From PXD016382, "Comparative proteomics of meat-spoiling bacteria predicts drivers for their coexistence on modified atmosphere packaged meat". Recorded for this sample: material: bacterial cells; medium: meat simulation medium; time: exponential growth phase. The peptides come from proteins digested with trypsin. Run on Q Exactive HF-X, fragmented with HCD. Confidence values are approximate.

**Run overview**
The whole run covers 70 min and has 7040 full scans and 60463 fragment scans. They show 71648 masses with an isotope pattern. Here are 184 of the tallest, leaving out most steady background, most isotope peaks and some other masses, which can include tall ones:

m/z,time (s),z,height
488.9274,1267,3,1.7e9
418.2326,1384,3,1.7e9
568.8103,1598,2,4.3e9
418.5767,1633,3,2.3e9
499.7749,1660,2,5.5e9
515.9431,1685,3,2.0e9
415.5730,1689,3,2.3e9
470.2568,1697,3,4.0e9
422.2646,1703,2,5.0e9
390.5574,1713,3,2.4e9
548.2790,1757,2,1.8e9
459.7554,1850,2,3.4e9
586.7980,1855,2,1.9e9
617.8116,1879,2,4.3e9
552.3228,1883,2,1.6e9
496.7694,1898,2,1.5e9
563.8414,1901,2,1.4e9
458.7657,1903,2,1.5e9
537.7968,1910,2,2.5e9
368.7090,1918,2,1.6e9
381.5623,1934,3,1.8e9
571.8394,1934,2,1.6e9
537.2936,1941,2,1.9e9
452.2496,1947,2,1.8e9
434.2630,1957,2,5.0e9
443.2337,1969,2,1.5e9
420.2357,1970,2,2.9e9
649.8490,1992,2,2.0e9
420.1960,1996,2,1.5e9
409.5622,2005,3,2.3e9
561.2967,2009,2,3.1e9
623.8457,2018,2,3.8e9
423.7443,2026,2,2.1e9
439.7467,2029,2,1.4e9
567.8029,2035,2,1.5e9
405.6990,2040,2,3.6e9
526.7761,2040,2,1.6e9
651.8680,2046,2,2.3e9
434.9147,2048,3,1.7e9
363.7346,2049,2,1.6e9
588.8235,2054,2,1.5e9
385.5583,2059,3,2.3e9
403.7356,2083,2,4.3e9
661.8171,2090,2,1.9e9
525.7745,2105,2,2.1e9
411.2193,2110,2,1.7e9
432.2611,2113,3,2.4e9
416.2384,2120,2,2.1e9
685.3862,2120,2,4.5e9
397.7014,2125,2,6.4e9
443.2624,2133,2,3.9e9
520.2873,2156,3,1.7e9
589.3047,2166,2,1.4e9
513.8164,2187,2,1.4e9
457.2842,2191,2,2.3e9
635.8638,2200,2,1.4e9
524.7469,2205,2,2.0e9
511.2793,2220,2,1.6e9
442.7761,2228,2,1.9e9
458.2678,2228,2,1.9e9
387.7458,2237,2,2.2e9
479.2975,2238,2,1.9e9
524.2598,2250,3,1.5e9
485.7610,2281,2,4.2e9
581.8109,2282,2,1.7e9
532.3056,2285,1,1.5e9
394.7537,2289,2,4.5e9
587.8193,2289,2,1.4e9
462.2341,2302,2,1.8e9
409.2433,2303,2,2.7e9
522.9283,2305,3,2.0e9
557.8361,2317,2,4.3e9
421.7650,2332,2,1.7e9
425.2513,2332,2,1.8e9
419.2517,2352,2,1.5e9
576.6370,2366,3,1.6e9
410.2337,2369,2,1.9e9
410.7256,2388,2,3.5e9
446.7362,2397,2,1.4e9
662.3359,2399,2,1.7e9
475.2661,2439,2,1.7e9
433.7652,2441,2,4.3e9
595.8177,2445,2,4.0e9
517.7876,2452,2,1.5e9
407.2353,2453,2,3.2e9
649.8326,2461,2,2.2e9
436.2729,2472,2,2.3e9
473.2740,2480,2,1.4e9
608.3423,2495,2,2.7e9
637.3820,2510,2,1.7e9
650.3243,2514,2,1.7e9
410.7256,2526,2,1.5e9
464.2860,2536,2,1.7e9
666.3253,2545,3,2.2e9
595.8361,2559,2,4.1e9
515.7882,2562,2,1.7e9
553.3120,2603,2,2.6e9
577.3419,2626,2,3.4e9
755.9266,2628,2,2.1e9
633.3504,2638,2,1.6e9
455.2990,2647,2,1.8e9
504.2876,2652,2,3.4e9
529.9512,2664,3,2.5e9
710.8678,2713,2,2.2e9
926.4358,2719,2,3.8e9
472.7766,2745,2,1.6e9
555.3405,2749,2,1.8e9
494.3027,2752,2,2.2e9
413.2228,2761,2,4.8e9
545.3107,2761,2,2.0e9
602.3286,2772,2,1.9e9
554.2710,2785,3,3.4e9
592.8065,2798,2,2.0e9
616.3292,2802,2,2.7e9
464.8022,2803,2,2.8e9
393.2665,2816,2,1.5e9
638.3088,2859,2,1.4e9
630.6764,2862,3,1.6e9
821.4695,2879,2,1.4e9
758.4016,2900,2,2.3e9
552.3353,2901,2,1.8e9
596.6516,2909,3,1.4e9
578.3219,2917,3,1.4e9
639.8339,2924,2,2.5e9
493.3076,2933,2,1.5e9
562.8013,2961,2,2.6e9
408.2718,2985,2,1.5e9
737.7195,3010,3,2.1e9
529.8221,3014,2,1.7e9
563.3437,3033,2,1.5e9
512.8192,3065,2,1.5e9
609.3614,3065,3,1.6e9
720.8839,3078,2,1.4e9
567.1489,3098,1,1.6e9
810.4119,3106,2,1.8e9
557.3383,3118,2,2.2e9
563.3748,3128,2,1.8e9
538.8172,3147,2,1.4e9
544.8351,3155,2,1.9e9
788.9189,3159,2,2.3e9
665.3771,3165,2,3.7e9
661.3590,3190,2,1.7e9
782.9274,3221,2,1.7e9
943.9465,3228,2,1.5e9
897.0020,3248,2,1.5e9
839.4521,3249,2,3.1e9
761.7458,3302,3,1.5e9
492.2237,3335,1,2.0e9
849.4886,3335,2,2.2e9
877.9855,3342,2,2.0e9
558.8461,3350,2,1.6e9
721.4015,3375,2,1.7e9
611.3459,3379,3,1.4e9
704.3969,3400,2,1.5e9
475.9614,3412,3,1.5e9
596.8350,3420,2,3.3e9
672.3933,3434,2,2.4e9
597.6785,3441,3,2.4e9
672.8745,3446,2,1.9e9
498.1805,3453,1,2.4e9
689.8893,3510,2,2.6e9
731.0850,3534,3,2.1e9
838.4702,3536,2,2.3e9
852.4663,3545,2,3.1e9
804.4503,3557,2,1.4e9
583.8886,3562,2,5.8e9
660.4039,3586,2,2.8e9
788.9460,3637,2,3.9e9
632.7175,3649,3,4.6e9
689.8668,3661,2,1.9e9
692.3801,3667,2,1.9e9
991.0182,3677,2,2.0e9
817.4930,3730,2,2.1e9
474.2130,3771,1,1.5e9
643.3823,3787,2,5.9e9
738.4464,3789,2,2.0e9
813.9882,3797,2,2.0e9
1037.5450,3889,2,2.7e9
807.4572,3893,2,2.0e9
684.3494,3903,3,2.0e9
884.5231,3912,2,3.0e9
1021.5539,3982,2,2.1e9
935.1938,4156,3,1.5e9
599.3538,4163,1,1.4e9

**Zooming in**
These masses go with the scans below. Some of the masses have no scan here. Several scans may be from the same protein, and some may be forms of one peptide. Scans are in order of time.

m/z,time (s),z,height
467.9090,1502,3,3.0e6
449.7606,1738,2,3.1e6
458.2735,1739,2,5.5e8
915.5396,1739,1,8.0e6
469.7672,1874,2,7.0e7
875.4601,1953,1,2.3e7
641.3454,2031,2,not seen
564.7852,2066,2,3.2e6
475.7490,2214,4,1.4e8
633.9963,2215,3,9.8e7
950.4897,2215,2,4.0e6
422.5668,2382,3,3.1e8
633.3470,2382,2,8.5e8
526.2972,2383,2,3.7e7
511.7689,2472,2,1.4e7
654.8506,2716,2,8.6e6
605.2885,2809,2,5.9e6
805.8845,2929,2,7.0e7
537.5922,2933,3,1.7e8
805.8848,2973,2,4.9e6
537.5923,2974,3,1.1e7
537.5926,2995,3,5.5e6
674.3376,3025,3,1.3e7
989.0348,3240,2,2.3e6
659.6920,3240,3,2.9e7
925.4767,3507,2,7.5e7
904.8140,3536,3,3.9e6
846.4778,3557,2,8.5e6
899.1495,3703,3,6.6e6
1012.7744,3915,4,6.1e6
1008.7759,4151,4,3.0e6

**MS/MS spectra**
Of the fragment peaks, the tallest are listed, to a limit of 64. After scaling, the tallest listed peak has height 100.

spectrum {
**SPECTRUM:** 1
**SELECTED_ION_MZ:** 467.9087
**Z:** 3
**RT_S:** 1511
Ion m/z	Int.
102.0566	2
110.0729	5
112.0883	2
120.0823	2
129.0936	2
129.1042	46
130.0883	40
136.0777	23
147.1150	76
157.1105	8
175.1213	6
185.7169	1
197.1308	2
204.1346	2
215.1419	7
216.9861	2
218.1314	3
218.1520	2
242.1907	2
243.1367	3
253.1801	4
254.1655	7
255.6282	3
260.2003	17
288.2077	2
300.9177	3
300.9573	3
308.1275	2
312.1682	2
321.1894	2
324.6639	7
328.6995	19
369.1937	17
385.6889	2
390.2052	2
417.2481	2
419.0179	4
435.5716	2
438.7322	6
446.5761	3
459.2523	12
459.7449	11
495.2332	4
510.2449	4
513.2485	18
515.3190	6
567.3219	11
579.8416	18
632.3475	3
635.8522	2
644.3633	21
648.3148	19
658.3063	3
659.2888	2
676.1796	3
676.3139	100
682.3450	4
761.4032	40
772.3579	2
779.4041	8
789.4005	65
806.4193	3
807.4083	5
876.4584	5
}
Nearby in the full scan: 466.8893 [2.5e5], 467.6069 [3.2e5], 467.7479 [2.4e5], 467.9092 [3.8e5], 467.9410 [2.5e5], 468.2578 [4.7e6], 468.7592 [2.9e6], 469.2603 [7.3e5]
What each peak is: 157.1105 = y1-H2O; 175.1213 = y1; 110.0729 = imm(H); 495.2332 = y8-H2O 2+; 510.2449 = b4; 255.6282 = b4 2+; 632.3475 = y5; 446.5761 = precursor-CH4SO 3+; 112.0883 = imm(R-NH3); 417.2481 = y3; 288.2077 = y2; 102.0566 = imm(E); 312.1682 = b5 2+; 385.6889 = b6 2+
Proposed peptides:
* TRHDLM[Oxidation]SQEIR: 90%
Source protein: NAD kinase (ppnKA, A0A1D2LYB7)
Likely interfering peptide: RPDGSYIK, 2+, precursor 468.26. Ions: 147.1150 = y1; 254.1655 = b2; 260.2003 = y2; 369.1937 = b3; 513.2485 = b5; 567.3219 = y5; 676.3139 = b6; 682.3450 = y6; 779.4041 = y7; 789.4005 = b7

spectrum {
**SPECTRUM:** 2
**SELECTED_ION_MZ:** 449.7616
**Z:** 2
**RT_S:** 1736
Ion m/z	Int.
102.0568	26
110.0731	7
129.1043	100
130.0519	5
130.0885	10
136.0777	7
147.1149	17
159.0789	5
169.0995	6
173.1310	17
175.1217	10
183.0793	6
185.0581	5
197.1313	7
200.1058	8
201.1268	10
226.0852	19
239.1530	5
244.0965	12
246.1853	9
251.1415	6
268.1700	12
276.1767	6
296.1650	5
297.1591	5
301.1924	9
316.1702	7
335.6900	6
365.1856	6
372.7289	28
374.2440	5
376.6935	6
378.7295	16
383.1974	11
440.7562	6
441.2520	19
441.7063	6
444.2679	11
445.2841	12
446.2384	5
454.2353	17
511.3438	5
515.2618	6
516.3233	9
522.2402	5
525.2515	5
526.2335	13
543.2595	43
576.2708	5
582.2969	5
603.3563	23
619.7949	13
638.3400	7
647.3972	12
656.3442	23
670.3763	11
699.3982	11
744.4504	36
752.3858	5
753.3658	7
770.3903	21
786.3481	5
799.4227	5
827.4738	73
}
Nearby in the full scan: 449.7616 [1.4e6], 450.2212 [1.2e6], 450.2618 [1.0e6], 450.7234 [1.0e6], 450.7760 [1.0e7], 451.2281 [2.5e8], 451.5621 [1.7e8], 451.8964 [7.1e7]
What each peak is: no ion series assigned
Proposed peptides: unknown

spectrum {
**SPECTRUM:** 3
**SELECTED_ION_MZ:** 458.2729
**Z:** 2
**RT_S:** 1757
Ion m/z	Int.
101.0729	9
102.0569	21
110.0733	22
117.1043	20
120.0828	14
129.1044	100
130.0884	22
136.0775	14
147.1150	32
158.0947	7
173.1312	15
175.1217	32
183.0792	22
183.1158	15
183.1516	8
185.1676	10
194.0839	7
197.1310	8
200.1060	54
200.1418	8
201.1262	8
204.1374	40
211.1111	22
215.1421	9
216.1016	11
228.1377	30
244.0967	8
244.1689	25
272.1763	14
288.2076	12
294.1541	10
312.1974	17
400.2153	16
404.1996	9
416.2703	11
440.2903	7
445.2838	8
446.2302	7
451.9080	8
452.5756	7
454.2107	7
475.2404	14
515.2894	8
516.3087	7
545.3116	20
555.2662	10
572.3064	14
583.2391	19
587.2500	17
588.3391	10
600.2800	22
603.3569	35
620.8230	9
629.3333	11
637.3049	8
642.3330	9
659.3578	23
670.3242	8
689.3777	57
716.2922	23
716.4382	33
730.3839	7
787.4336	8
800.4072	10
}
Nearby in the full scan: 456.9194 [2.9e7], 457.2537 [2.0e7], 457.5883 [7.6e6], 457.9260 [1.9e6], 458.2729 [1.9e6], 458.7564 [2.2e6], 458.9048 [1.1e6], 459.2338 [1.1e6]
What each peak is: 129.1044 = y1-H2O; 200.1060 = b2; 603.3569 = y6; 716.4382 = y7; 147.1150 = y1; 130.0884 = y1-NH3; 183.0792 = b2-NH3; 101.0729 = imm(Q); 445.2838 = y4
Proposed peptides:
* AQISAAQVK: 99%
Source protein: Elongation factor Ts (tsf, A0A1D2K631)

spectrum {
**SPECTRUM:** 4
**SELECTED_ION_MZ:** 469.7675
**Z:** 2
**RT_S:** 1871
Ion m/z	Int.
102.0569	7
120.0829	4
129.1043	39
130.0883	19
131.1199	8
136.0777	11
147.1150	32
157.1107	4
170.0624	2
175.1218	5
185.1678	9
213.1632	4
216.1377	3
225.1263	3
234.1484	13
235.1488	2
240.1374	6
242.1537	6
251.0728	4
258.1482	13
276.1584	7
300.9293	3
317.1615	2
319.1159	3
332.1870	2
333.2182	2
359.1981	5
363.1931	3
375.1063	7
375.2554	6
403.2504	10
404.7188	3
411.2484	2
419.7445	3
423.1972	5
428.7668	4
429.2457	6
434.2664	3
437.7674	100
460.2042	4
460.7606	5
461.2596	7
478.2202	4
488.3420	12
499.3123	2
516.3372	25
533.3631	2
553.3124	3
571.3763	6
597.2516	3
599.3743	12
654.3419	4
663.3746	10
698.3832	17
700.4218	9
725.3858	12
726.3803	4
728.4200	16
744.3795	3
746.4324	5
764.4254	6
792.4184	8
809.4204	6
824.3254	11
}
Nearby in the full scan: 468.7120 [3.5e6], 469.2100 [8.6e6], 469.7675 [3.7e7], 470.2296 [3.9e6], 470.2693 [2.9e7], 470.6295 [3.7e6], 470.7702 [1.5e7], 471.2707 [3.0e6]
What each peak is: 437.7674 = precursor-CH4SO 2+; 129.1043 = y1-H2O; 147.1150 = y1; 516.3372 = b4; 130.0883 = y1-NH3; 728.4200 = b6-CH4SO; 258.1482 = y2-H2O; 488.3420 = a4; 599.3743 = b5-CH4SO; 663.3746 = b5; 403.2504 = b3; 792.4184 = b6; 276.1584 = y2; 102.0569 = imm(E); 375.2554 = a3; 764.4254 = a6; 359.1981 = y3-CH4SO; 460.7606 = precursor-H2O 2+; 423.1972 = y3; 120.0829 = imm(F); 499.3123 = b4-NH3; 332.1870 = b5 2+
Proposed peptides:
* RFVIM[Oxidation]EK: 99%
Source protein: Elongation factor Ts (tsf, A0A1D2K631)

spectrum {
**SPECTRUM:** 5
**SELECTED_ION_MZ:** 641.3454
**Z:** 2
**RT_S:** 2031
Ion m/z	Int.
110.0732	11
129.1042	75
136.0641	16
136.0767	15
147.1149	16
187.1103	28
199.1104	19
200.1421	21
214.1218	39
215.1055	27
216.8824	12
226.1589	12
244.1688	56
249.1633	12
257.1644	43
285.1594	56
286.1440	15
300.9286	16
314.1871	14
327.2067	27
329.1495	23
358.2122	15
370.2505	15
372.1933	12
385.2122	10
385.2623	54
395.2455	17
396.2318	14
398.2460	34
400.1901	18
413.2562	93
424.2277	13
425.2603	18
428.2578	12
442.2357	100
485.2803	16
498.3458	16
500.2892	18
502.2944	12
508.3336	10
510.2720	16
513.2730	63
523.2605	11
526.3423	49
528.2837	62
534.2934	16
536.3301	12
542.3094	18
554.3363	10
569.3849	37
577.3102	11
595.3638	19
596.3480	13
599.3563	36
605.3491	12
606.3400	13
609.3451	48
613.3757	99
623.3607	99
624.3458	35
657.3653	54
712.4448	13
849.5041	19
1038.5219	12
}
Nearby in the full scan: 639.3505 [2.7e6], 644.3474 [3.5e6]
What each peak is: 129.1042 = y1-H2O; 244.1688 = y2; 609.3451 = precursor-CH4SO 2+; 599.3563 = y6; 187.1103 = a2; 215.1055 = b2; 849.5041 = y8; 425.2603 = y8 2+; 534.2934 = y10 2+; 147.1149 = y1; 358.2122 = y3; 286.1440 = b3; 712.4448 = y7; 1038.5219 = b10; 502.2944 = y10-CH4SO 2+; 226.1589 = y2-H2O; 110.0732 = imm(H)
Proposed peptides:
* DVAM[Oxidation]HIAAVNPK: 90%
Source protein: Elongation factor Ts (tsf, A0A1D2K631)

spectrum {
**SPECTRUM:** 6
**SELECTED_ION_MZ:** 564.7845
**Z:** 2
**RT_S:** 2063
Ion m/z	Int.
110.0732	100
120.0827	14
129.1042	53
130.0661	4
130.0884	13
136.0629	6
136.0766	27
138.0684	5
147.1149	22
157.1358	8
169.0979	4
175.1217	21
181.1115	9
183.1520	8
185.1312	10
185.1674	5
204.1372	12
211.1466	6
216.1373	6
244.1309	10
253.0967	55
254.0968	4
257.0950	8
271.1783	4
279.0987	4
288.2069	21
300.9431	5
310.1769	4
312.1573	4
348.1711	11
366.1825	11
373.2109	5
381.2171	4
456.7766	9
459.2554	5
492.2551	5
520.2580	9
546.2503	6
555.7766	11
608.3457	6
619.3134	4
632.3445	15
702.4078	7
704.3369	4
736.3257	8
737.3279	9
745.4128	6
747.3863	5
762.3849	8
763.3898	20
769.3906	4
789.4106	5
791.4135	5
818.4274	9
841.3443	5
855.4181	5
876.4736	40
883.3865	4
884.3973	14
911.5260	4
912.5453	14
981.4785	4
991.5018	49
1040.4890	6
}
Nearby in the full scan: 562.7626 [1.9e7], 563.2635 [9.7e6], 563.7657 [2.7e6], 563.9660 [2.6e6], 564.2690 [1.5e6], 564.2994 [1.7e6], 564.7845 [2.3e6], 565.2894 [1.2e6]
Compared with scan 1, the neutral mass is about 273.15 Da lighter. Recurring here: scan 1's y1, y2 and y5.
What each peak is: 110.0732 = imm(H); 253.0967 = b2; 991.5018 = y8; 876.4736 = y7; 288.2069 = y2; 175.1217 = y1; 763.3898 = y6; 632.3445 = y5; 366.1825 = b3; 348.1711 = b3-H2O; 555.7766 = precursor-H2O 2+; 271.1783 = y2-NH3
Proposed peptides:
* HDLMSQEIR: 99%
Source protein: NAD kinase (ppnKA, A0A1D2LYB7)

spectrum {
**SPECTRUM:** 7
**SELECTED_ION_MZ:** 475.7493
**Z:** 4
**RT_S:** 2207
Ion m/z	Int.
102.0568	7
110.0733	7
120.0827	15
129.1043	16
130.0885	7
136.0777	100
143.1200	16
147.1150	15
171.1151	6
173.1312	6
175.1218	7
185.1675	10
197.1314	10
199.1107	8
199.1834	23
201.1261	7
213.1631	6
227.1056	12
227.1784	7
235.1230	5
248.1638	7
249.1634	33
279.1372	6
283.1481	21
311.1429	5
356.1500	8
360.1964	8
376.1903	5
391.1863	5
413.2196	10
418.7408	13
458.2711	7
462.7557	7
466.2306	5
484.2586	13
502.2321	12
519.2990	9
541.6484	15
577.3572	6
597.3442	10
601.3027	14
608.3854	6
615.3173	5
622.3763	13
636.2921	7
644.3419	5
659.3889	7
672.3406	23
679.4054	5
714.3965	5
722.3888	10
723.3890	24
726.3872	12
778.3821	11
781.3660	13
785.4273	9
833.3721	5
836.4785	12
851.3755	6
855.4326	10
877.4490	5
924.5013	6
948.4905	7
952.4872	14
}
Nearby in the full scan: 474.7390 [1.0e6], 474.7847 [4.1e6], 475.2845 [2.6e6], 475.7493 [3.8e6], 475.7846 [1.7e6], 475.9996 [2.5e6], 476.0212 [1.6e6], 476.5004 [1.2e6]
What each peak is: 136.0777 = imm(Y); 249.1634 = a2; 129.1043 = y1-H2O; 147.1150 = y1; 952.4872 = y8; 484.2586 = y4; 726.3872 = y6; 502.2321 = int(TRDE); 778.3821 = b6; 413.2196 = y3; 597.3442 = y5; 855.4326 = y7; 360.1964 = b3-H2O; 356.1500 = int(PEE); 948.4905 = b8; 130.0885 = y1-NH3; 102.0568 = imm(E); 110.0733 = imm(H); 877.4490 = b7
Proposed peptides:
* YITRDEVAPEELAHEK: 99%
Source protein: Elongation factor Ts (tsf, A0A1D2K631)

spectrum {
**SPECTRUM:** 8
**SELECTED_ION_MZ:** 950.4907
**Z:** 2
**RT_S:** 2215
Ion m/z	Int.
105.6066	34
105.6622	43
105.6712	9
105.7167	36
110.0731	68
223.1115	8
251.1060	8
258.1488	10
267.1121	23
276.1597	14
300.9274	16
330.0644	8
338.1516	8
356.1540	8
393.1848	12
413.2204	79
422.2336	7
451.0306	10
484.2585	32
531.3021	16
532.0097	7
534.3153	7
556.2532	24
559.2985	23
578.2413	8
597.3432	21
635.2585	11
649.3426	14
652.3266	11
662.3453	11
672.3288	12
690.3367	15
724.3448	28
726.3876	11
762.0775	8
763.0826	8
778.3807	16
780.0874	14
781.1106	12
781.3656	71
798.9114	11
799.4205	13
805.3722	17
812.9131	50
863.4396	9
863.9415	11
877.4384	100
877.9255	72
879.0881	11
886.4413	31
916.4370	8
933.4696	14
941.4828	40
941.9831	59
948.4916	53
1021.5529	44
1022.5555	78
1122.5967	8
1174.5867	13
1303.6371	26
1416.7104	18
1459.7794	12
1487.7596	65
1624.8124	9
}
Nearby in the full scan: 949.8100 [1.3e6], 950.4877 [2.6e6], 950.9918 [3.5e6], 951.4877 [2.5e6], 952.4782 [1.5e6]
The same neutral mass as scan 7, at another charge and at about the same time. Recurring here: that scan's b6, b8, y3, y4, y5 and y6.
What each peak is: 413.2204 = y3; 110.0731 = imm(H); 1487.7596 = b13; 941.9831 = precursor-NH3 2+; 948.4916 = b8; 812.9131 = b14 2+; 941.4828 = precursor-H2O 2+; 484.2585 = y4; 1303.6371 = b11; 267.1121 = int(HE); 597.3432 = y5; 1416.7104 = b12; 778.3807 = b6; 276.1597 = y2; 649.3426 = b5; 1174.5867 = b10; 652.3266 = b11 2+; 726.3876 = y6; 258.1488 = y2-H2O; 1624.8124 = b14; 1122.5967 = y10; 338.1516 = int(AHE); 534.3153 = b4
Proposed peptides:
* YITRDEVAPEELAHEK: 99%
Source protein: Elongation factor Ts (tsf, A0A1D2K631)

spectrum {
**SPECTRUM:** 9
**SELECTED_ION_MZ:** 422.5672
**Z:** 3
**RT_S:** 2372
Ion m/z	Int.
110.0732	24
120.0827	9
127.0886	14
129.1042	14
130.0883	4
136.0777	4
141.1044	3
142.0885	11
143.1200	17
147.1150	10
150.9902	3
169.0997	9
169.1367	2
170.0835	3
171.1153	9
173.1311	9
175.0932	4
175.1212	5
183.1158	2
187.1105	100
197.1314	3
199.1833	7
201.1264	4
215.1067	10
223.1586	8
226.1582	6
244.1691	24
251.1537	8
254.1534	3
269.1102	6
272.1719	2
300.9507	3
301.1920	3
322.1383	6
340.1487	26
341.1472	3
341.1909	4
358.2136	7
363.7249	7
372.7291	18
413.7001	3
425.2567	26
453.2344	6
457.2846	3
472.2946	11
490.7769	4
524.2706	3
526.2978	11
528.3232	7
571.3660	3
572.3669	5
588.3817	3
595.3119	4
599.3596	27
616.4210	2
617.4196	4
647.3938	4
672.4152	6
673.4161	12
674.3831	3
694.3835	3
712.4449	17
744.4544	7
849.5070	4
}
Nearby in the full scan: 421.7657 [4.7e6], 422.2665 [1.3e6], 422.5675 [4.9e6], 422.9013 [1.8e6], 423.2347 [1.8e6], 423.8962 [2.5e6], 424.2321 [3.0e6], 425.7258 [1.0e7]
Compared with scan 5, the neutral mass is about 16.00 Da lighter. Recurring here: scan 5's b2, y1, y2, y3, y6, y7, y8 and y8 2+. Moved by the same mass, divided by the ion's charge: scan 5's y10 2+ to 526.2978.
What each peak is: 187.1105 = a2; 599.3596 = y6; 340.1487 = int(AMH); 425.2567 = y8 2+; 110.0732 = imm(H); 244.1691 = y2; 143.1200 = int(VA-CO); 712.4449 = y7; 129.1042 = y1-H2O; 526.2978 = y10 2+; 215.1067 = b2; 147.1150 = y1; 171.1153 = int(VA); 251.1537 = int(HI); 223.1586 = int(HI-CO); 358.2136 = y3; 528.3232 = y5; 453.2344 = int(AMHI); 269.1102 = int(MH); 226.1582 = y2-H2O; 130.0883 = y1-NH3; 849.5070 = y8; 490.7769 = y9 2+; 341.1909 = y3-NH3; 457.2846 = y4
Proposed peptides:
* DVAMHIAAVNPK: 99%
Source protein: Elongation factor Ts (tsf, A0A1D2K631)

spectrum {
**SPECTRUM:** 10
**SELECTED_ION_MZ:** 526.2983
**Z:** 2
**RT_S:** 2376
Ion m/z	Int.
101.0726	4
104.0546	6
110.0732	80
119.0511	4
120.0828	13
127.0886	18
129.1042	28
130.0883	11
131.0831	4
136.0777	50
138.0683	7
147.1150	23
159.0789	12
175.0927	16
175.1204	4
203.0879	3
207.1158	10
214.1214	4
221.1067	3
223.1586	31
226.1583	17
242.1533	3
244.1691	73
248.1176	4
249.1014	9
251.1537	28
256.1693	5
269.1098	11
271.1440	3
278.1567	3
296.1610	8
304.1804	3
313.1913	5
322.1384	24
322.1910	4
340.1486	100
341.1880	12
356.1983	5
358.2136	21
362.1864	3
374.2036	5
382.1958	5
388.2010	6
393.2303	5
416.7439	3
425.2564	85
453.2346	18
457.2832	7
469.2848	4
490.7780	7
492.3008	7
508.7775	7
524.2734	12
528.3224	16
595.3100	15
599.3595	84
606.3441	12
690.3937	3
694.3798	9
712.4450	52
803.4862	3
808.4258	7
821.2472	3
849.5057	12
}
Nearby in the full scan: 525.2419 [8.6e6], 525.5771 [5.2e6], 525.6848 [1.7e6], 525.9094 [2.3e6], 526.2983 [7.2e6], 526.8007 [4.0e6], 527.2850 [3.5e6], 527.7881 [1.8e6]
Compared with scan 9, this peptide measures about 214.10 Da lighter. The two peak together, so the shorter may have broken off the longer in the ion source. The peaks in common include that scan's y3, y4, y5, y6, y7, y8, y8 2+ and y9 2+.
What each peak is: 340.1486 = b3; 425.2564 = y8 2+; 599.3595 = y6; 110.0732 = imm(H); 244.1691 = y2; 712.4450 = y7; 223.1586 = int(HI-CO); 129.1042 = y1-H2O; 251.1537 = int(HI); 322.1384 = b3-H2O; 147.1150 = y1; 358.2136 = y3; 453.2346 = b4; 226.1583 = y2-H2O; 528.3224 = y5; 175.0927 = a2; 595.3100 = b6; 849.5057 = y8; 341.1880 = y3-NH3; 524.2734 = b5; 269.1098 = int(MH); 130.0883 = y1-NH3; 694.3798 = b7; 457.2832 = y4; 490.7780 = y9 2+; 808.4258 = b8; 104.0546 = imm(M); 356.1983 = int(AAVN); 393.2303 = int(HIAA); 256.1693 = int(IAA); 382.1958 = int(MHI); 322.1910 = int(HIA); 214.1214 = int(VN); 416.7439 = y8-NH3 2+; 203.0879 = b2; 242.1533 = int(AAV)
Proposed peptides:
* AMHIAAVNPK: 99%
Source protein: Elongation factor Ts (tsf, A0A1D2K631)

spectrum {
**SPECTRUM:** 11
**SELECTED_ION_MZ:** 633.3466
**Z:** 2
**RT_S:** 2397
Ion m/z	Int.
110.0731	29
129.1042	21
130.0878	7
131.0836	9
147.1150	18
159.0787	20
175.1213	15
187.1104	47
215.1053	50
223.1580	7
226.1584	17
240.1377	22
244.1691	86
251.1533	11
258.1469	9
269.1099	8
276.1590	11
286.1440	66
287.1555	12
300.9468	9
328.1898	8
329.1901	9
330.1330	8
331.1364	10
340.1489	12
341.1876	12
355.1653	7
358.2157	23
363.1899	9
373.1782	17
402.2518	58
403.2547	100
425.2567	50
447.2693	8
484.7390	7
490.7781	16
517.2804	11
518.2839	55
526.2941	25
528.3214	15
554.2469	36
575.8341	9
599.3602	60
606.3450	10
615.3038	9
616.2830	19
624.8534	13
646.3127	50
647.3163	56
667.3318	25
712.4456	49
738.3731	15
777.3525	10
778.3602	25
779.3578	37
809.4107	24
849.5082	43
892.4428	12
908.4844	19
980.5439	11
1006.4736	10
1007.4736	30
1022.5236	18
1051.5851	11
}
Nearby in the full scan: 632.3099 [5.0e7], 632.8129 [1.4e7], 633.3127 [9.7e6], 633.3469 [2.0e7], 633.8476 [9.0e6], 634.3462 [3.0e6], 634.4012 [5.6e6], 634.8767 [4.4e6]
Same neutral mass as scan 9, at another charge and at about the same time. Shared peaks include that scan's y3, y5, y6, y7, y8, y8 2+, y9 2+ and y10 2+.
What each peak is: 244.1691 = y2; 286.1440 = b3; 599.3602 = y6; 215.1053 = b2; 425.2567 = y8 2+; 712.4456 = y7; 187.1104 = a2; 849.5082 = y8; 554.2469 = b5; 110.0731 = imm(H); 667.3318 = b6; 526.2941 = y10 2+; 809.4107 = b8; 358.2157 = y3; 129.1042 = y1-H2O; 908.4844 = b9; 1022.5236 = b10; 147.1150 = y1; 226.1584 = y2-H2O; 490.7781 = y9 2+; 528.3214 = y5; 738.3731 = b7; 341.1876 = y3-NH3; 340.1489 = int(AMH); 1051.5851 = y10; 251.1533 = int(HI); 980.5439 = y9; 258.1469 = a3; 575.8341 = y11 2+; 269.1099 = int(MH); 223.1580 = int(HI-CO); 130.0878 = y1-NH3
Proposed peptides:
* DVAMHIAAVNPK: 99%
Source protein: Elongation factor Ts (tsf, A0A1D2K631)
Likely interfering peptide: GTVDIMPGESEK, 2+, precursor 631.81. Ions: 159.0787 = b2; 276.1590 = y2; 363.1899 = y3; 373.1782 = b4; 646.3127 = y6; 777.3525 = y7

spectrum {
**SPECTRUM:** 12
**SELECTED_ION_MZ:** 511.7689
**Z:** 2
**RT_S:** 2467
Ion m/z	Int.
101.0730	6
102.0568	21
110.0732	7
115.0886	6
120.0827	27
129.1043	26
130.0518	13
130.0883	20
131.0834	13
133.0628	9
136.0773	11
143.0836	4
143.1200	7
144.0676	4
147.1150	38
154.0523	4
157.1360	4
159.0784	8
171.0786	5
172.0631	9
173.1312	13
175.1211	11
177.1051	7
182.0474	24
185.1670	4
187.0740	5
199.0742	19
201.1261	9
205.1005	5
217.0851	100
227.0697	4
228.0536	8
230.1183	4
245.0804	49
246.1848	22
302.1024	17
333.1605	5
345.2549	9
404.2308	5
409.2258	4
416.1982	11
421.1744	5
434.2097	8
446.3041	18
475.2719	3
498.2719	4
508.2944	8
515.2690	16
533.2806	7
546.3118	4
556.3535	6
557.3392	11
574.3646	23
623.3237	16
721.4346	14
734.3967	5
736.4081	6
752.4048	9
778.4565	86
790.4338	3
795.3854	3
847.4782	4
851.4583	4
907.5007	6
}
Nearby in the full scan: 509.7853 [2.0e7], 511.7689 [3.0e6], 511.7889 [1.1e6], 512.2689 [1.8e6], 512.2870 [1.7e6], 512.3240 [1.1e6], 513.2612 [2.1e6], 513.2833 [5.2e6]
What each peak is: 217.0851 = a2; 778.4565 = y7; 245.0804 = b2; 147.1150 = y1; 120.0827 = imm(F); 129.1043 = y1-H2O; 574.3646 = y5; 246.1848 = y2; 102.0568 = imm(E); 130.0883 = y1-NH3; 446.3041 = y4; 302.1024 = b3; 721.4346 = y6; 173.1312 = int(TV-CO); 557.3392 = y5-NH3; 345.2549 = y3; 201.1261 = int(TV); 159.0784 = int(EG-CO); 434.2097 = int(GFQT); 228.0536 = b2-NH3; 177.1051 = int(GF-CO); 101.0730 = imm(Q); 907.5007 = y8; 556.3535 = y5-H2O; 333.1605 = int(GFQ); 187.0740 = int(EG); 205.1005 = int(GF); 227.0697 = b2-H2O; 230.1183 = int(QT)
Proposed peptides:
* N[Deamidated]EGFQTVVK: 98%
Source protein: Elongation factor Ts (tsf, A0A1D2K631)

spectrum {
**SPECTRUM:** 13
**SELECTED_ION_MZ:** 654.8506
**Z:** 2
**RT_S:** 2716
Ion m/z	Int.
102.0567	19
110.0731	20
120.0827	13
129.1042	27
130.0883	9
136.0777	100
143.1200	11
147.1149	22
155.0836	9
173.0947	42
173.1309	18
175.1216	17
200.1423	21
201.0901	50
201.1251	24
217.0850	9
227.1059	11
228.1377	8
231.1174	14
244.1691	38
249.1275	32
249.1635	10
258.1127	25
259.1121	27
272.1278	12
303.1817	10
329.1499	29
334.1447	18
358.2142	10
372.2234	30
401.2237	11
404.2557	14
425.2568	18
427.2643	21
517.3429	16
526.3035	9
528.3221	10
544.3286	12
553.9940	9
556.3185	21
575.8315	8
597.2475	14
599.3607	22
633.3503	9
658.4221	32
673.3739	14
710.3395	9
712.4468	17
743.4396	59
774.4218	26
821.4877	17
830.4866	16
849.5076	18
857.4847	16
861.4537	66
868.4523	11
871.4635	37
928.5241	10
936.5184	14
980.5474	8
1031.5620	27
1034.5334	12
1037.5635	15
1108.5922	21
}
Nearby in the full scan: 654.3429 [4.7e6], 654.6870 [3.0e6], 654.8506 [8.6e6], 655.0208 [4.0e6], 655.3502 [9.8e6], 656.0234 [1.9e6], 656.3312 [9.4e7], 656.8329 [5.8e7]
Against scan 9, the neutral mass is about 43.01 Da heavier. Shared peaks include scan 9's y1, y2, y3, y5, y6, y7, y8 and y8 2+. Moved by the same mass: that scan's b2 to 258.1127.
What each peak is: 244.1691 = y2; 329.1499 = b3; 129.1042 = y1-H2O; 258.1127 = b2; 147.1149 = y1; 599.3607 = y6; 110.0731 = imm(H); 849.5076 = y8; 425.2568 = y8 2+; 712.4468 = y7; 597.2475 = b5; 528.3221 = y5; 358.2142 = y3; 710.3395 = b6; 130.0883 = y1-NH3; 575.8315 = y11 2+; 980.5474 = y9
Proposed peptides:
* [Carbamyl]-DVAMHIAAVNPK: 85%
Source protein: Elongation factor Ts (tsf, A0A1D2K631)

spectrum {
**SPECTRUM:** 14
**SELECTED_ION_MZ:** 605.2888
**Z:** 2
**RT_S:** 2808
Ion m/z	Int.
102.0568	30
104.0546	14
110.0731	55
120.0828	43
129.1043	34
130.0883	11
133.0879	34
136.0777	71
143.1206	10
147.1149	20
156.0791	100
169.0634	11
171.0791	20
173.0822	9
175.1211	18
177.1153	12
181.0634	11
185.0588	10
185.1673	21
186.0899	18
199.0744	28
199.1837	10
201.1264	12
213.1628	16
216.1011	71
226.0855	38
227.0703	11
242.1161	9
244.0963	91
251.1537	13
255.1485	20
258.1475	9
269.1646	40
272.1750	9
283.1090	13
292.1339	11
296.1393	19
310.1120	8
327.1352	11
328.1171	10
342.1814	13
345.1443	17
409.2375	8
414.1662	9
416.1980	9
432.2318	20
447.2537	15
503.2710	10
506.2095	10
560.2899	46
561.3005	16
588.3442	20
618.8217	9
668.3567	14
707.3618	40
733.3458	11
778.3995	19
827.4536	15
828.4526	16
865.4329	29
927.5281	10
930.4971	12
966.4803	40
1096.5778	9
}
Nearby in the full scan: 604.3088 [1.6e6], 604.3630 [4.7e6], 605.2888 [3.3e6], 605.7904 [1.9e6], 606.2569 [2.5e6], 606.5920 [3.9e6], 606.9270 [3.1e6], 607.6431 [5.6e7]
What each peak is: 156.0791 = y1; 244.0963 = b2; 136.0777 = imm(Y); 216.1011 = a2; 110.0731 = imm(H); 560.2899 = y5; 120.0828 = imm(F); 269.1646 = y2; 707.3618 = y6; 966.4803 = y9; 226.0855 = b2-H2O; 102.0568 = imm(E); 865.4329 = y8; 432.2318 = y3; 778.3995 = y7; 345.1443 = b3; 251.1537 = y2-H2O; 327.1352 = b3-H2O; 292.1339 = int(GAY); 227.0703 = b2-NH3; 328.1171 = b3-NH3; 503.2710 = y4; 414.1662 = b4-H2O
Proposed peptides:
* NETSAFGAYLH: 99%
Source protein: Elongation factor Ts (tsf, A0A1D2K631)

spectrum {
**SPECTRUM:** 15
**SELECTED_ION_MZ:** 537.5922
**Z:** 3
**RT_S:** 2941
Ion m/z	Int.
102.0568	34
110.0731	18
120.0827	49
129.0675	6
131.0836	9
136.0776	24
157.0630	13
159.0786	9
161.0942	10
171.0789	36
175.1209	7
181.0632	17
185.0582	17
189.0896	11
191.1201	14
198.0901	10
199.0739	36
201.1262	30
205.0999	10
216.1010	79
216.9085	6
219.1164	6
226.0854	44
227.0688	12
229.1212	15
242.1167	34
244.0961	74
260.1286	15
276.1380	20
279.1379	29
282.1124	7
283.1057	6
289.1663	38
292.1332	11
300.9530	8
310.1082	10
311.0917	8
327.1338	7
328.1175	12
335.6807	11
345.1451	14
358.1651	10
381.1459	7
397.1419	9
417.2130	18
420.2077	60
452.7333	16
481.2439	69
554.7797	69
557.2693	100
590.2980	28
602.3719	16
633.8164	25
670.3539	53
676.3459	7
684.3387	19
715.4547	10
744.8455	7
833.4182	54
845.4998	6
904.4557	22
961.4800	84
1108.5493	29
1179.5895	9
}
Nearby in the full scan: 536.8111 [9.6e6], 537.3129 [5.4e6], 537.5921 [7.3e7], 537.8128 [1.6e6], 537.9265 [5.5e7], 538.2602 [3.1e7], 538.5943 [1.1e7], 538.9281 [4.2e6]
Relative to scan 14, this peptide measures about 401.19 Da heavier. Shared peaks include that scan's b2 and b3. Shifted by that mass: scan 14's y1 to 557.2693 (y5 here), y2 to 670.3539 (y6 here), y3 to 833.4182 (y7 here), y4 to 904.4557 (y8 here), y5 to 961.4800 (y9 here).
What each peak is: 557.2693 = y5; 961.4800 = y9; 216.1010 = a2; 244.0961 = b2; 481.2439 = y9 2+; 554.7797 = y10 2+; 420.2077 = y4; 833.4182 = y7; 670.3539 = y6; 120.0827 = imm(F); 226.0854 = b2-H2O; 289.1663 = y3; 171.0789 = int(TS-H2O); 102.0568 = imm(E); 242.1167 = int(TSA-H2O); 279.1379 = y5 2+; 1108.5493 = y10; 590.2980 = y11 2+; 633.8164 = y12 2+; 136.0776 = imm(Y); 904.4557 = y8; 276.1380 = int(AFG); 684.3387 = y13 2+; 417.2130 = y7 2+; 110.0731 = imm(H); 452.7333 = y8 2+; 260.1286 = int(TSA); 345.1451 = b3; 191.1201 = int(AF-CO); 328.1175 = b3-NH3; 227.0688 = b2-NH3; 335.6807 = y6 2+; 189.0896 = int(TS); 292.1332 = int(GAY); 205.0999 = int(FG); 161.0942 = int(TS-CO); 1179.5895 = y11; 131.0836 = int(SA-CO); 159.0786 = int(SA); 327.1338 = b3-H2O; 175.1209 = y1; 219.1164 = int(AF); 129.0675 = int(GA)
Proposed peptides:
* NETSAFGAYLHMGGR: 99%
Source protein: Elongation factor Ts (tsf, A0A1D2K631)

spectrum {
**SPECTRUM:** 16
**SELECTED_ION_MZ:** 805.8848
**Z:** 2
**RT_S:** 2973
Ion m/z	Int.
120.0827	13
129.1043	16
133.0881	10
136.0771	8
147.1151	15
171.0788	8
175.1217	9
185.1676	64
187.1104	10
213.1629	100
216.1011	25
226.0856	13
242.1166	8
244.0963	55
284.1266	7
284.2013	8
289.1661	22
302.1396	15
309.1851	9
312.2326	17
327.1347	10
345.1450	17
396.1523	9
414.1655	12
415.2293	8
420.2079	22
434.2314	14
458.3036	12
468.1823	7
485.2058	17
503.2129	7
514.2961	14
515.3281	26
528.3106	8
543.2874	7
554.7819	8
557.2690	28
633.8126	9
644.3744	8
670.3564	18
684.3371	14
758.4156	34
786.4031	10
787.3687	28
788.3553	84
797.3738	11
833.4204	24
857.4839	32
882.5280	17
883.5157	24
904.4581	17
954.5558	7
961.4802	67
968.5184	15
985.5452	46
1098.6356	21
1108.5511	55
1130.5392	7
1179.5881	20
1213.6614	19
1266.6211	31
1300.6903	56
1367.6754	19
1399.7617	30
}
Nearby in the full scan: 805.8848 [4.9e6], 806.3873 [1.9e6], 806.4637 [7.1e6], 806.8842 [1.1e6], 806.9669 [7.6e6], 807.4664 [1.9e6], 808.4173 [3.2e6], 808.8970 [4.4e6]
Same neutral mass as scan 15, at another charge. Recurring here: scan 15's y7, y8, y9, y10, y10 2+, y11, y12 2+ and y13 2+.
What each peak is: 961.4802 = y9; 244.0963 = b2; 1108.5511 = y10; 1266.6211 = y12; 557.2690 = y5; 216.1011 = a2; 833.4204 = y7; 289.1661 = y3; 420.2079 = y4; 1179.5881 = y11; 1367.6754 = y13; 670.3564 = y6; 485.2058 = b5-H2O; 904.4581 = y8; 345.1450 = b3; 684.3371 = y13 2+; 120.0827 = imm(F); 226.0856 = b2-H2O; 414.1655 = b4-H2O; 797.3738 = precursor-NH3 2+; 327.1347 = b3-H2O; 175.1217 = y1; 633.8126 = y12 2+; 554.7819 = y10 2+; 136.0771 = imm(Y); 503.2129 = b5
Proposed peptides:
* NETSAFGAYLHMGGR: 99%
Source protein: Elongation factor Ts (tsf, A0A1D2K631)
Likely interfering peptide: LVVSDIQVNEGPTLK, 2+, precursor 806.46. Ions: 147.1151 = y1; 213.1629 = b2; 312.2326 = b3; 458.3036 = y4; 514.2961 = b5; 515.3281 = y5; 644.3744 = y6; 758.4156 = y7; 857.4839 = y8; 985.5452 = y9; 1098.6356 = y10; 1213.6614 = y11; 1300.6903 = y12; 1399.7617 = y13

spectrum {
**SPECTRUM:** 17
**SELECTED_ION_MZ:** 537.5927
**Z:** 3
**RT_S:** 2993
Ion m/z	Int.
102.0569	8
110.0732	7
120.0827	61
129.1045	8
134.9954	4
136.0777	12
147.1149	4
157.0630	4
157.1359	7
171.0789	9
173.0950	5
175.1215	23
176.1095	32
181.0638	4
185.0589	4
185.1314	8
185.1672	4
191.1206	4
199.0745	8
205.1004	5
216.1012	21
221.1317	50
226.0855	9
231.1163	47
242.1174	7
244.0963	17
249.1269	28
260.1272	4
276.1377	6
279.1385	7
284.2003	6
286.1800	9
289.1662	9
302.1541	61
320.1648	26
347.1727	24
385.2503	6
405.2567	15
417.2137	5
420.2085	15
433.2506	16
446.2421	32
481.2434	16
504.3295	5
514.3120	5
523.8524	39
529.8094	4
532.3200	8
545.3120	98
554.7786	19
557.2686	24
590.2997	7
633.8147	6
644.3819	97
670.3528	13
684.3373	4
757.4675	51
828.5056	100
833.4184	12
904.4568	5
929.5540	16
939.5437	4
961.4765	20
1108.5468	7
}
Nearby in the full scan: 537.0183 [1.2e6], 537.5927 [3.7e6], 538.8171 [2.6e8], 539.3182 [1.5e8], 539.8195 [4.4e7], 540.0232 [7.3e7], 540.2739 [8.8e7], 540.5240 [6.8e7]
The same neutral mass as scan 16, in a different charge state and at about the same time. The peaks in common include scan 16's y6, y7, y8, y9, y10, y10 2+, y12 2+ and y13 2+.
What each peak is: 120.0827 = imm(F); 557.2686 = y5; 175.1215 = y1; 216.1012 = a2; 961.4765 = y9; 554.7786 = y10 2+; 244.0963 = b2; 481.2434 = y9 2+; 420.2085 = y4; 670.3528 = y6; 833.4184 = y7; 136.0777 = imm(Y); 226.0855 = b2-H2O; 289.1662 = y3; 102.0569 = imm(E); 242.1174 = int(TSA-H2O); 279.1385 = y5 2+; 110.0732 = imm(H); 590.2997 = y11 2+; 1108.5468 = y10; 633.8147 = y12 2+; 276.1377 = int(AFG); 904.4568 = y8; 417.2137 = y7 2+; 684.3373 = y13 2+; 260.1272 = int(TSA)
Proposed peptides:
* NETSAFGAYLHMGGR: 99%
Source protein: Elongation factor Ts (tsf, A0A1D2K631)

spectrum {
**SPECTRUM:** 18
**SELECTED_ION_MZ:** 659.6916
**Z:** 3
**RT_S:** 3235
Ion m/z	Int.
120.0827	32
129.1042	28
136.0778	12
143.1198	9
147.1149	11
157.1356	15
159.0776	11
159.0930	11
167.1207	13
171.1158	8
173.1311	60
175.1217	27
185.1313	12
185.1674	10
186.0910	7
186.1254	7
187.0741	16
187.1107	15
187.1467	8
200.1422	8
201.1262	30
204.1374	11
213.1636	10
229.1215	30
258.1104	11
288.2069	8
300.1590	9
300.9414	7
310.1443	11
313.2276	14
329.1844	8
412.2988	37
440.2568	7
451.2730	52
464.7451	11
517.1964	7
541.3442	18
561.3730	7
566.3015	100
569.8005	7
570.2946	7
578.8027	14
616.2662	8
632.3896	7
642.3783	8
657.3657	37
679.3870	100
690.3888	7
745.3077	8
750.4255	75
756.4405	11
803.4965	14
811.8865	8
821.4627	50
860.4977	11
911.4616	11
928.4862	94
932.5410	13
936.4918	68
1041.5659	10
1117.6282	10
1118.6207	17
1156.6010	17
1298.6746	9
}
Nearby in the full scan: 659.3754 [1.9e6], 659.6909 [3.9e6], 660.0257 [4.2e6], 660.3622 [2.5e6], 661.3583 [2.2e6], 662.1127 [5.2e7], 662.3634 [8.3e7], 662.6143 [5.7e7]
What each peak is: 679.3870 = y5; 566.3015 = y4; 928.4862 = b9; 750.4255 = y6; 936.4918 = y8; 451.2730 = y3; 821.4627 = y7; 412.2988 = b4; 201.1262 = int(VE-CO); 229.1215 = int(VE); 175.1217 = y1; 541.3442 = b5; 1156.6010 = b11; 187.0741 = int(DA); 157.1356 = int(AL-CO); 313.2276 = b3; 578.8027 = b11 2+; 136.0778 = imm(Y); 185.1313 = int(AL); 911.4616 = b9-NH3; 756.4405 = b7; 159.0776 = int(DA-CO); 258.1104 = int(DAA); 464.7451 = b9 2+; 185.1674 = int(LV-CO); 213.1636 = int(LV); 1041.5659 = b10; 1298.6746 = b13; 300.1590 = int(IDA); 200.1422 = b2; 288.2069 = y2; 569.8005 = b11-H2O 2+; 570.2946 = b11-NH3 2+
Proposed peptides:
* KALVETNGDIDAAIDYLR: 99%
Source protein: Elongation factor Ts (tsf, A0A1D2K631)

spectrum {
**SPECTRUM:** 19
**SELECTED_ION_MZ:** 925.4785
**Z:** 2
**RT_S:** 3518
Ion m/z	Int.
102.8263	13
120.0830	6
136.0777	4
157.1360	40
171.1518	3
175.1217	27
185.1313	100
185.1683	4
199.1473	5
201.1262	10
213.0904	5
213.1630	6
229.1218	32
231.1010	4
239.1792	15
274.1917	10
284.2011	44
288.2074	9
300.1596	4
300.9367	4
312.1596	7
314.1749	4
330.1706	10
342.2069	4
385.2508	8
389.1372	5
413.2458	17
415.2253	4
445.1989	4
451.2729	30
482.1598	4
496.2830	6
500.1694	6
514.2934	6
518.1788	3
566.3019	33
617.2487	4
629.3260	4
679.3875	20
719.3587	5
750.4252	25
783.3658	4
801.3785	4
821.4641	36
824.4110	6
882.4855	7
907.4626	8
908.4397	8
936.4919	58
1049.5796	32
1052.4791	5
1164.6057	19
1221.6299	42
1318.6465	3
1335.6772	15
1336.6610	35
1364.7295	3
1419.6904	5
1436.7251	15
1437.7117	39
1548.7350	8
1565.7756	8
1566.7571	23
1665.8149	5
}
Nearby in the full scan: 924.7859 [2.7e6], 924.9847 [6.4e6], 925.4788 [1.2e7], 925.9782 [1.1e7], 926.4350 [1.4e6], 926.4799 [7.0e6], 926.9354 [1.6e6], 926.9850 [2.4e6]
Against scan 18, the neutral mass is about 127.11 Da lighter. Recurring here: scan 18's y1, y2, y3, y4, y5, y6, y7 and y8. Moved by the same mass: scan 18's b7 to 629.3260 (b6 here), b9 to 801.3785 (b8 here).
What each peak is: 185.1313 = b2; 936.4919 = y8; 284.2011 = b3; 1221.6299 = y11; 157.1360 = a2; 1437.7117 = y13; 821.4641 = y7; 1336.6610 = y12; 566.3019 = y4; 1049.5796 = y9; 229.1218 = int(VE); 451.2729 = y3; 175.1217 = y1; 750.4252 = y6; 1566.7571 = y14; 679.3875 = y5; 1164.6057 = y10; 413.2458 = b4; 201.1262 = int(VE-CO); 330.1706 = int(VET); 288.2074 = y2; 385.2508 = a4; 1548.7350 = y14-H2O; 312.1596 = int(VET-H2O); 213.1630 = int(LV); 514.2934 = b5; 824.4110 = y15-H2O 2+; 496.2830 = b5-H2O; 719.3587 = y13 2+; 389.1372 = int(TN[Deamidated]GD); 1419.6904 = y13-H2O; 213.0904 = int(ET-H2O); 1665.8149 = y15; 801.3785 = b8; 783.3658 = b8-H2O; 300.1596 = int(IDA); 342.2069 = int(LVE); 231.1010 = int(ET); 136.0777 = imm(Y); 185.1683 = int(LV-CO); 629.3260 = b6; 445.1989 = int(VETN[Deamidated]); 1318.6465 = y12-H2O
Proposed peptides:
* ALVETN[Deamidated]GDIDAAIDYLR: 99%
Source protein: Elongation factor Ts (tsf, A0A1D2K631)

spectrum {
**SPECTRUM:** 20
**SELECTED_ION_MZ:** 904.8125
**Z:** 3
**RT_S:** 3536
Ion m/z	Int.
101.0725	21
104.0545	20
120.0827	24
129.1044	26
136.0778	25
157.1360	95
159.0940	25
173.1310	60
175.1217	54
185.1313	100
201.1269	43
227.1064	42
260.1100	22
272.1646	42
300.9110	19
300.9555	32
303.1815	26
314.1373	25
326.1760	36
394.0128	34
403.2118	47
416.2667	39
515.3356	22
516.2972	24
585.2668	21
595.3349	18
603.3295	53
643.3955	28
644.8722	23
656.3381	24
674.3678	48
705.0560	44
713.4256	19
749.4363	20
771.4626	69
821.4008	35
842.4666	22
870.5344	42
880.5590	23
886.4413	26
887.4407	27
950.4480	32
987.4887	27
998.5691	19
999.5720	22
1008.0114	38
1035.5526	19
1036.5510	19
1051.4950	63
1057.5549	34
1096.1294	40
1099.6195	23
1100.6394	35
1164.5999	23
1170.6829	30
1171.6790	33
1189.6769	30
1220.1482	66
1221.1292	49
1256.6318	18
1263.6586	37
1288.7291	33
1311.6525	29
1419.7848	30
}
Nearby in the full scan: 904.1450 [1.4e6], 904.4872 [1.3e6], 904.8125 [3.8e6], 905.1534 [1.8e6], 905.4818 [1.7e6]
What each peak is: 1051.4950 = y9; 173.1310 = a2; 175.1217 = y1; 603.3295 = y5; 674.3678 = y6; 403.2118 = y3; 201.1269 = b2; 272.1646 = int(ASI); 821.4008 = y7; 1171.6790 = b12-H2O; 1288.7291 = b13; 950.4480 = y8; 1189.6769 = b12; 1419.7848 = b14; 516.2972 = y4; 1164.5999 = y10; 644.8722 = b13 2+; 101.0725 = imm(Q); 749.4363 = b8; 104.0545 = imm(M); 595.3349 = b12 2+
Proposed peptides:
* SLGGAIIHPTIEVMQLTEM[Oxidation]ASINNR as its M+1 isotope: 95%
Source protein: NAD kinase (ppnKA, A0A1D2LYB7)

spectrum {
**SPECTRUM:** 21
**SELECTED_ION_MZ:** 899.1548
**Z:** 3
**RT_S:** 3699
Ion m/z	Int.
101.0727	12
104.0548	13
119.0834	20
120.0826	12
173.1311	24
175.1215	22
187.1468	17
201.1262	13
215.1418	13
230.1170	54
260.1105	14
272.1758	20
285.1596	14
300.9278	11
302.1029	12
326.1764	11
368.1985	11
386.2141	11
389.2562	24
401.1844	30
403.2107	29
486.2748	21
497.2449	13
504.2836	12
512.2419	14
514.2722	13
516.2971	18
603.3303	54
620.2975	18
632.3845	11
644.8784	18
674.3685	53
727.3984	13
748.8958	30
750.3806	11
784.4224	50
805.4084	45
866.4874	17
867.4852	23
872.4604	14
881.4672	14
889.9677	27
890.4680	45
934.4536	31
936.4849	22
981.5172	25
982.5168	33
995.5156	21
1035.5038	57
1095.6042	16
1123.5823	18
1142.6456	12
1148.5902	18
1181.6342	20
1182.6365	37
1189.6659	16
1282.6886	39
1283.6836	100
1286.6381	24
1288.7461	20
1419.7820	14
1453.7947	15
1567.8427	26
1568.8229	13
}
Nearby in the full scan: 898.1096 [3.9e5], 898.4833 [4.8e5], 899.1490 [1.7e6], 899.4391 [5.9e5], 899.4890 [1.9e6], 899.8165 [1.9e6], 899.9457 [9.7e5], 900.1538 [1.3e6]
What each peak is: 1035.5038 = y9; 603.3303 = y5; 674.3685 = y6; 805.4084 = y7; 934.4536 = y8; 403.2107 = y3; 173.1311 = a2; 175.1215 = y1; 1288.7461 = b13; 644.8784 = b13 2+; 516.2971 = y4; 1148.5902 = y10; 1189.6659 = b12; 1419.7820 = b14; 201.1262 = b2; 104.0548 = imm(M); 101.0727 = imm(Q); 368.1985 = b5-H2O
Proposed peptides:
* SLGGAIIHPTIEVMQLTEMASINNR: 90%
Source protein: NAD kinase (ppnKA, A0A1D2LYB7)

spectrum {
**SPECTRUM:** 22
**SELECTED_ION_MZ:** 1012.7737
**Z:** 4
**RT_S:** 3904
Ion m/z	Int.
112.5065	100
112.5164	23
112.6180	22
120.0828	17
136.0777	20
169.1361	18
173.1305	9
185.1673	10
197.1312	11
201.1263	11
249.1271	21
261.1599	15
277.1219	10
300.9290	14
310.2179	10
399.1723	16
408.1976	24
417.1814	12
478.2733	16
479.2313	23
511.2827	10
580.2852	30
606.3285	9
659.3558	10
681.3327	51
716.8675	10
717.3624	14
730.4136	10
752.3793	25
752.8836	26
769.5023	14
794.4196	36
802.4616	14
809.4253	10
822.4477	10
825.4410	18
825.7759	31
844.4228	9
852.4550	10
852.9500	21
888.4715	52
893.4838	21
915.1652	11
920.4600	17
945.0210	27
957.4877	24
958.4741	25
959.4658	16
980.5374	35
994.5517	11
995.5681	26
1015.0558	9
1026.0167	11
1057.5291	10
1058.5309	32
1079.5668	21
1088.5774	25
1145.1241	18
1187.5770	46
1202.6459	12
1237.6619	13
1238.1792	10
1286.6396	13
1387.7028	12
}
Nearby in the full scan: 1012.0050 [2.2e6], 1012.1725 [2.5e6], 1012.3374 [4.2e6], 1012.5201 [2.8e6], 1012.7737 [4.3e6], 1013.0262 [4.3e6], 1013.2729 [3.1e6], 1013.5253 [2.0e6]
What each peak is: 888.4715 = b17 2+; 681.3327 = y6; 1187.5770 = y10; 794.4196 = y7; 980.5374 = b19 2+; 1058.5309 = y9; 825.7759 = b24 3+ isotope; 580.2852 = y5; 945.0210 = b18 2+; 1088.5774 = b21 2+; 957.4877 = y8; 408.1976 = y3; 479.2313 = y4; 1079.5668 = b21-H2O 2+; 893.4838 = b8; 852.9500 = b16 2+; 136.0777 = imm(Y); 1145.1241 = b22 2+; 825.4410 = b24 3+; 261.1599 = y2; 1237.6619 = b24 2+; 1286.6396 = y11; 1387.7028 = y12; 201.1263 = int(LS); 822.4477 = b7; 173.1305 = int(LS-CO); 1015.0558 = b20-H2O 2+
Proposed peptides:
* ELSEHLLASKPADLEAALASEINAGETVETYITTAM[Oxidation]NK as its M+1 isotope: 95%
Source protein: Elongation factor Ts (tsf, A0A1D2K631)

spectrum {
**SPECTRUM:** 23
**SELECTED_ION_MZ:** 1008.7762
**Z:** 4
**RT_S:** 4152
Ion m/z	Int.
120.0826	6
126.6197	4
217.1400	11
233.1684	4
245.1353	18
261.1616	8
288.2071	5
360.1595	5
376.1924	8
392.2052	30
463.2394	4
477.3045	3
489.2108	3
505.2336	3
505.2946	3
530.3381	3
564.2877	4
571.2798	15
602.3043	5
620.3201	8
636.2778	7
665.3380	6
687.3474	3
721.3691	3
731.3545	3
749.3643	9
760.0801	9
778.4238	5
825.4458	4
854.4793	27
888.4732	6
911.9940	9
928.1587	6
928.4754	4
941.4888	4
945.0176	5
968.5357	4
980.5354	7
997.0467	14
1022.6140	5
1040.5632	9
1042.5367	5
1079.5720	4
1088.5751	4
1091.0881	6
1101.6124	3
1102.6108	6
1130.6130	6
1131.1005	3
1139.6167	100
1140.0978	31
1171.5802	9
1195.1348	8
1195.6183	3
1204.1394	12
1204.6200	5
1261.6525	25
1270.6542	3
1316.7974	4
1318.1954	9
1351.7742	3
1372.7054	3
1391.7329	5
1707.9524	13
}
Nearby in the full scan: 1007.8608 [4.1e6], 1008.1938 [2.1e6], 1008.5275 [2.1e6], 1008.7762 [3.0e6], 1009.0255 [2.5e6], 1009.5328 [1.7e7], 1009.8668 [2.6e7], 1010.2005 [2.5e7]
What each peak is: 392.2052 = y3; 1171.5802 = y10; 261.1616 = y2; 980.5354 = b19 2+; 665.3380 = y6; 888.4732 = b17 2+; 778.4238 = y7; 1391.7329 = b13; 1042.5367 = y9; 945.0176 = b18 2+; 1079.5720 = b21-H2O 2+; 941.4888 = y8; 928.4754 = y17 2+; 1088.5751 = b21 2+; 564.2877 = y5; 825.4458 = b24 3+; 463.2394 = y4; 1372.7054 = b27-NH3 2+; 1270.6542 = y11
Proposed peptides:
* ELSEHLLASKPADLEAALASEINAGETVETYITTAMNK as its M+1 isotope: 85%
Source protein: Elongation factor Ts (tsf, A0A1D2K631)

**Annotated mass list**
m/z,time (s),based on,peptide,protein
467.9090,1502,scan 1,TRHDLM[Oxidation]SQEIR,ppnKA
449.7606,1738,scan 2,unlabelled,-
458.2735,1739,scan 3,AQISAAQVK,tsf
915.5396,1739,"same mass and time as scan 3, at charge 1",AQISAAQVK,tsf
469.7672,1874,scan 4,RFVIM[Oxidation]EK,tsf
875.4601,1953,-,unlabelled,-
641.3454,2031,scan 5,DVAM[Oxidation]HIAAVNPK,tsf
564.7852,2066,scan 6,HDLMSQEIR,ppnKA
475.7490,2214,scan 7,YITRDEVAPEELAHEK,tsf
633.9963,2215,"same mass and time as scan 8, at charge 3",YITRDEVAPEELAHEK,tsf
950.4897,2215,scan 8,YITRDEVAPEELAHEK,tsf
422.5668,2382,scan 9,DVAMHIAAVNPK,tsf
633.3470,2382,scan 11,DVAMHIAAVNPK,tsf
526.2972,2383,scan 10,AMHIAAVNPK,tsf
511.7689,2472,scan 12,N[Deamidated]EGFQTVVK,tsf
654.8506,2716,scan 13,[Carbamyl]-DVAMHIAAVNPK,tsf
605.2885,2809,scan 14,NETSAFGAYLH,tsf
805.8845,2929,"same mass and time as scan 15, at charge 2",NETSAFGAYLHMGGR,tsf
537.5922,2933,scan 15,NETSAFGAYLHMGGR,tsf
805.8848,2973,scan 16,NETSAFGAYLHMGGR,tsf
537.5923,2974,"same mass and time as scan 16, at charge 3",NETSAFGAYLHMGGR,tsf
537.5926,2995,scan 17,NETSAFGAYLHMGGR,tsf
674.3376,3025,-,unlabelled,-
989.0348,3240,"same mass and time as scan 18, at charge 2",KALVETNGDIDAAIDYLR,tsf
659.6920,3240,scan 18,KALVETNGDIDAAIDYLR,tsf
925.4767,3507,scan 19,ALVETN[Deamidated]GDIDAAIDYLR,tsf
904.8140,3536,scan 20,SLGGAIIHPTIEVMQLTEM[Oxidation]ASINNR as its M+1 isotope,ppnKA
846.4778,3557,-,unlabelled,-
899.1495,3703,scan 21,SLGGAIIHPTIEVMQLTEMASINNR,ppnKA
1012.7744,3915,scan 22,ELSEHLLASKPADLEAALASEINAGETVETYITTAM[Oxidation]NK as its M+1 isotope,tsf
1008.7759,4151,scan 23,ELSEHLLASKPADLEAALASEINAGETVETYITTAMNK as its M+1 isotope,tsf

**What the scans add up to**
- Scans 1, 6, 20 and 21: 3 peptides of NAD kinase (ppnKA, A0A1D2LYB7). These scans cover residues 7-17 and 165-189 of its 262 residues.
- Scans 3, 4, 5, 7, 8, 9, 10, 11, 12, 13, 14, 15, 16, 17, 18, 19, 22 and 23: 11 peptides of Elongation factor Ts (tsf, A0A1D2K631). These scans cover residues 2-10, 25-42, 86-132, 141-162 and 180-207 of its 294 residues.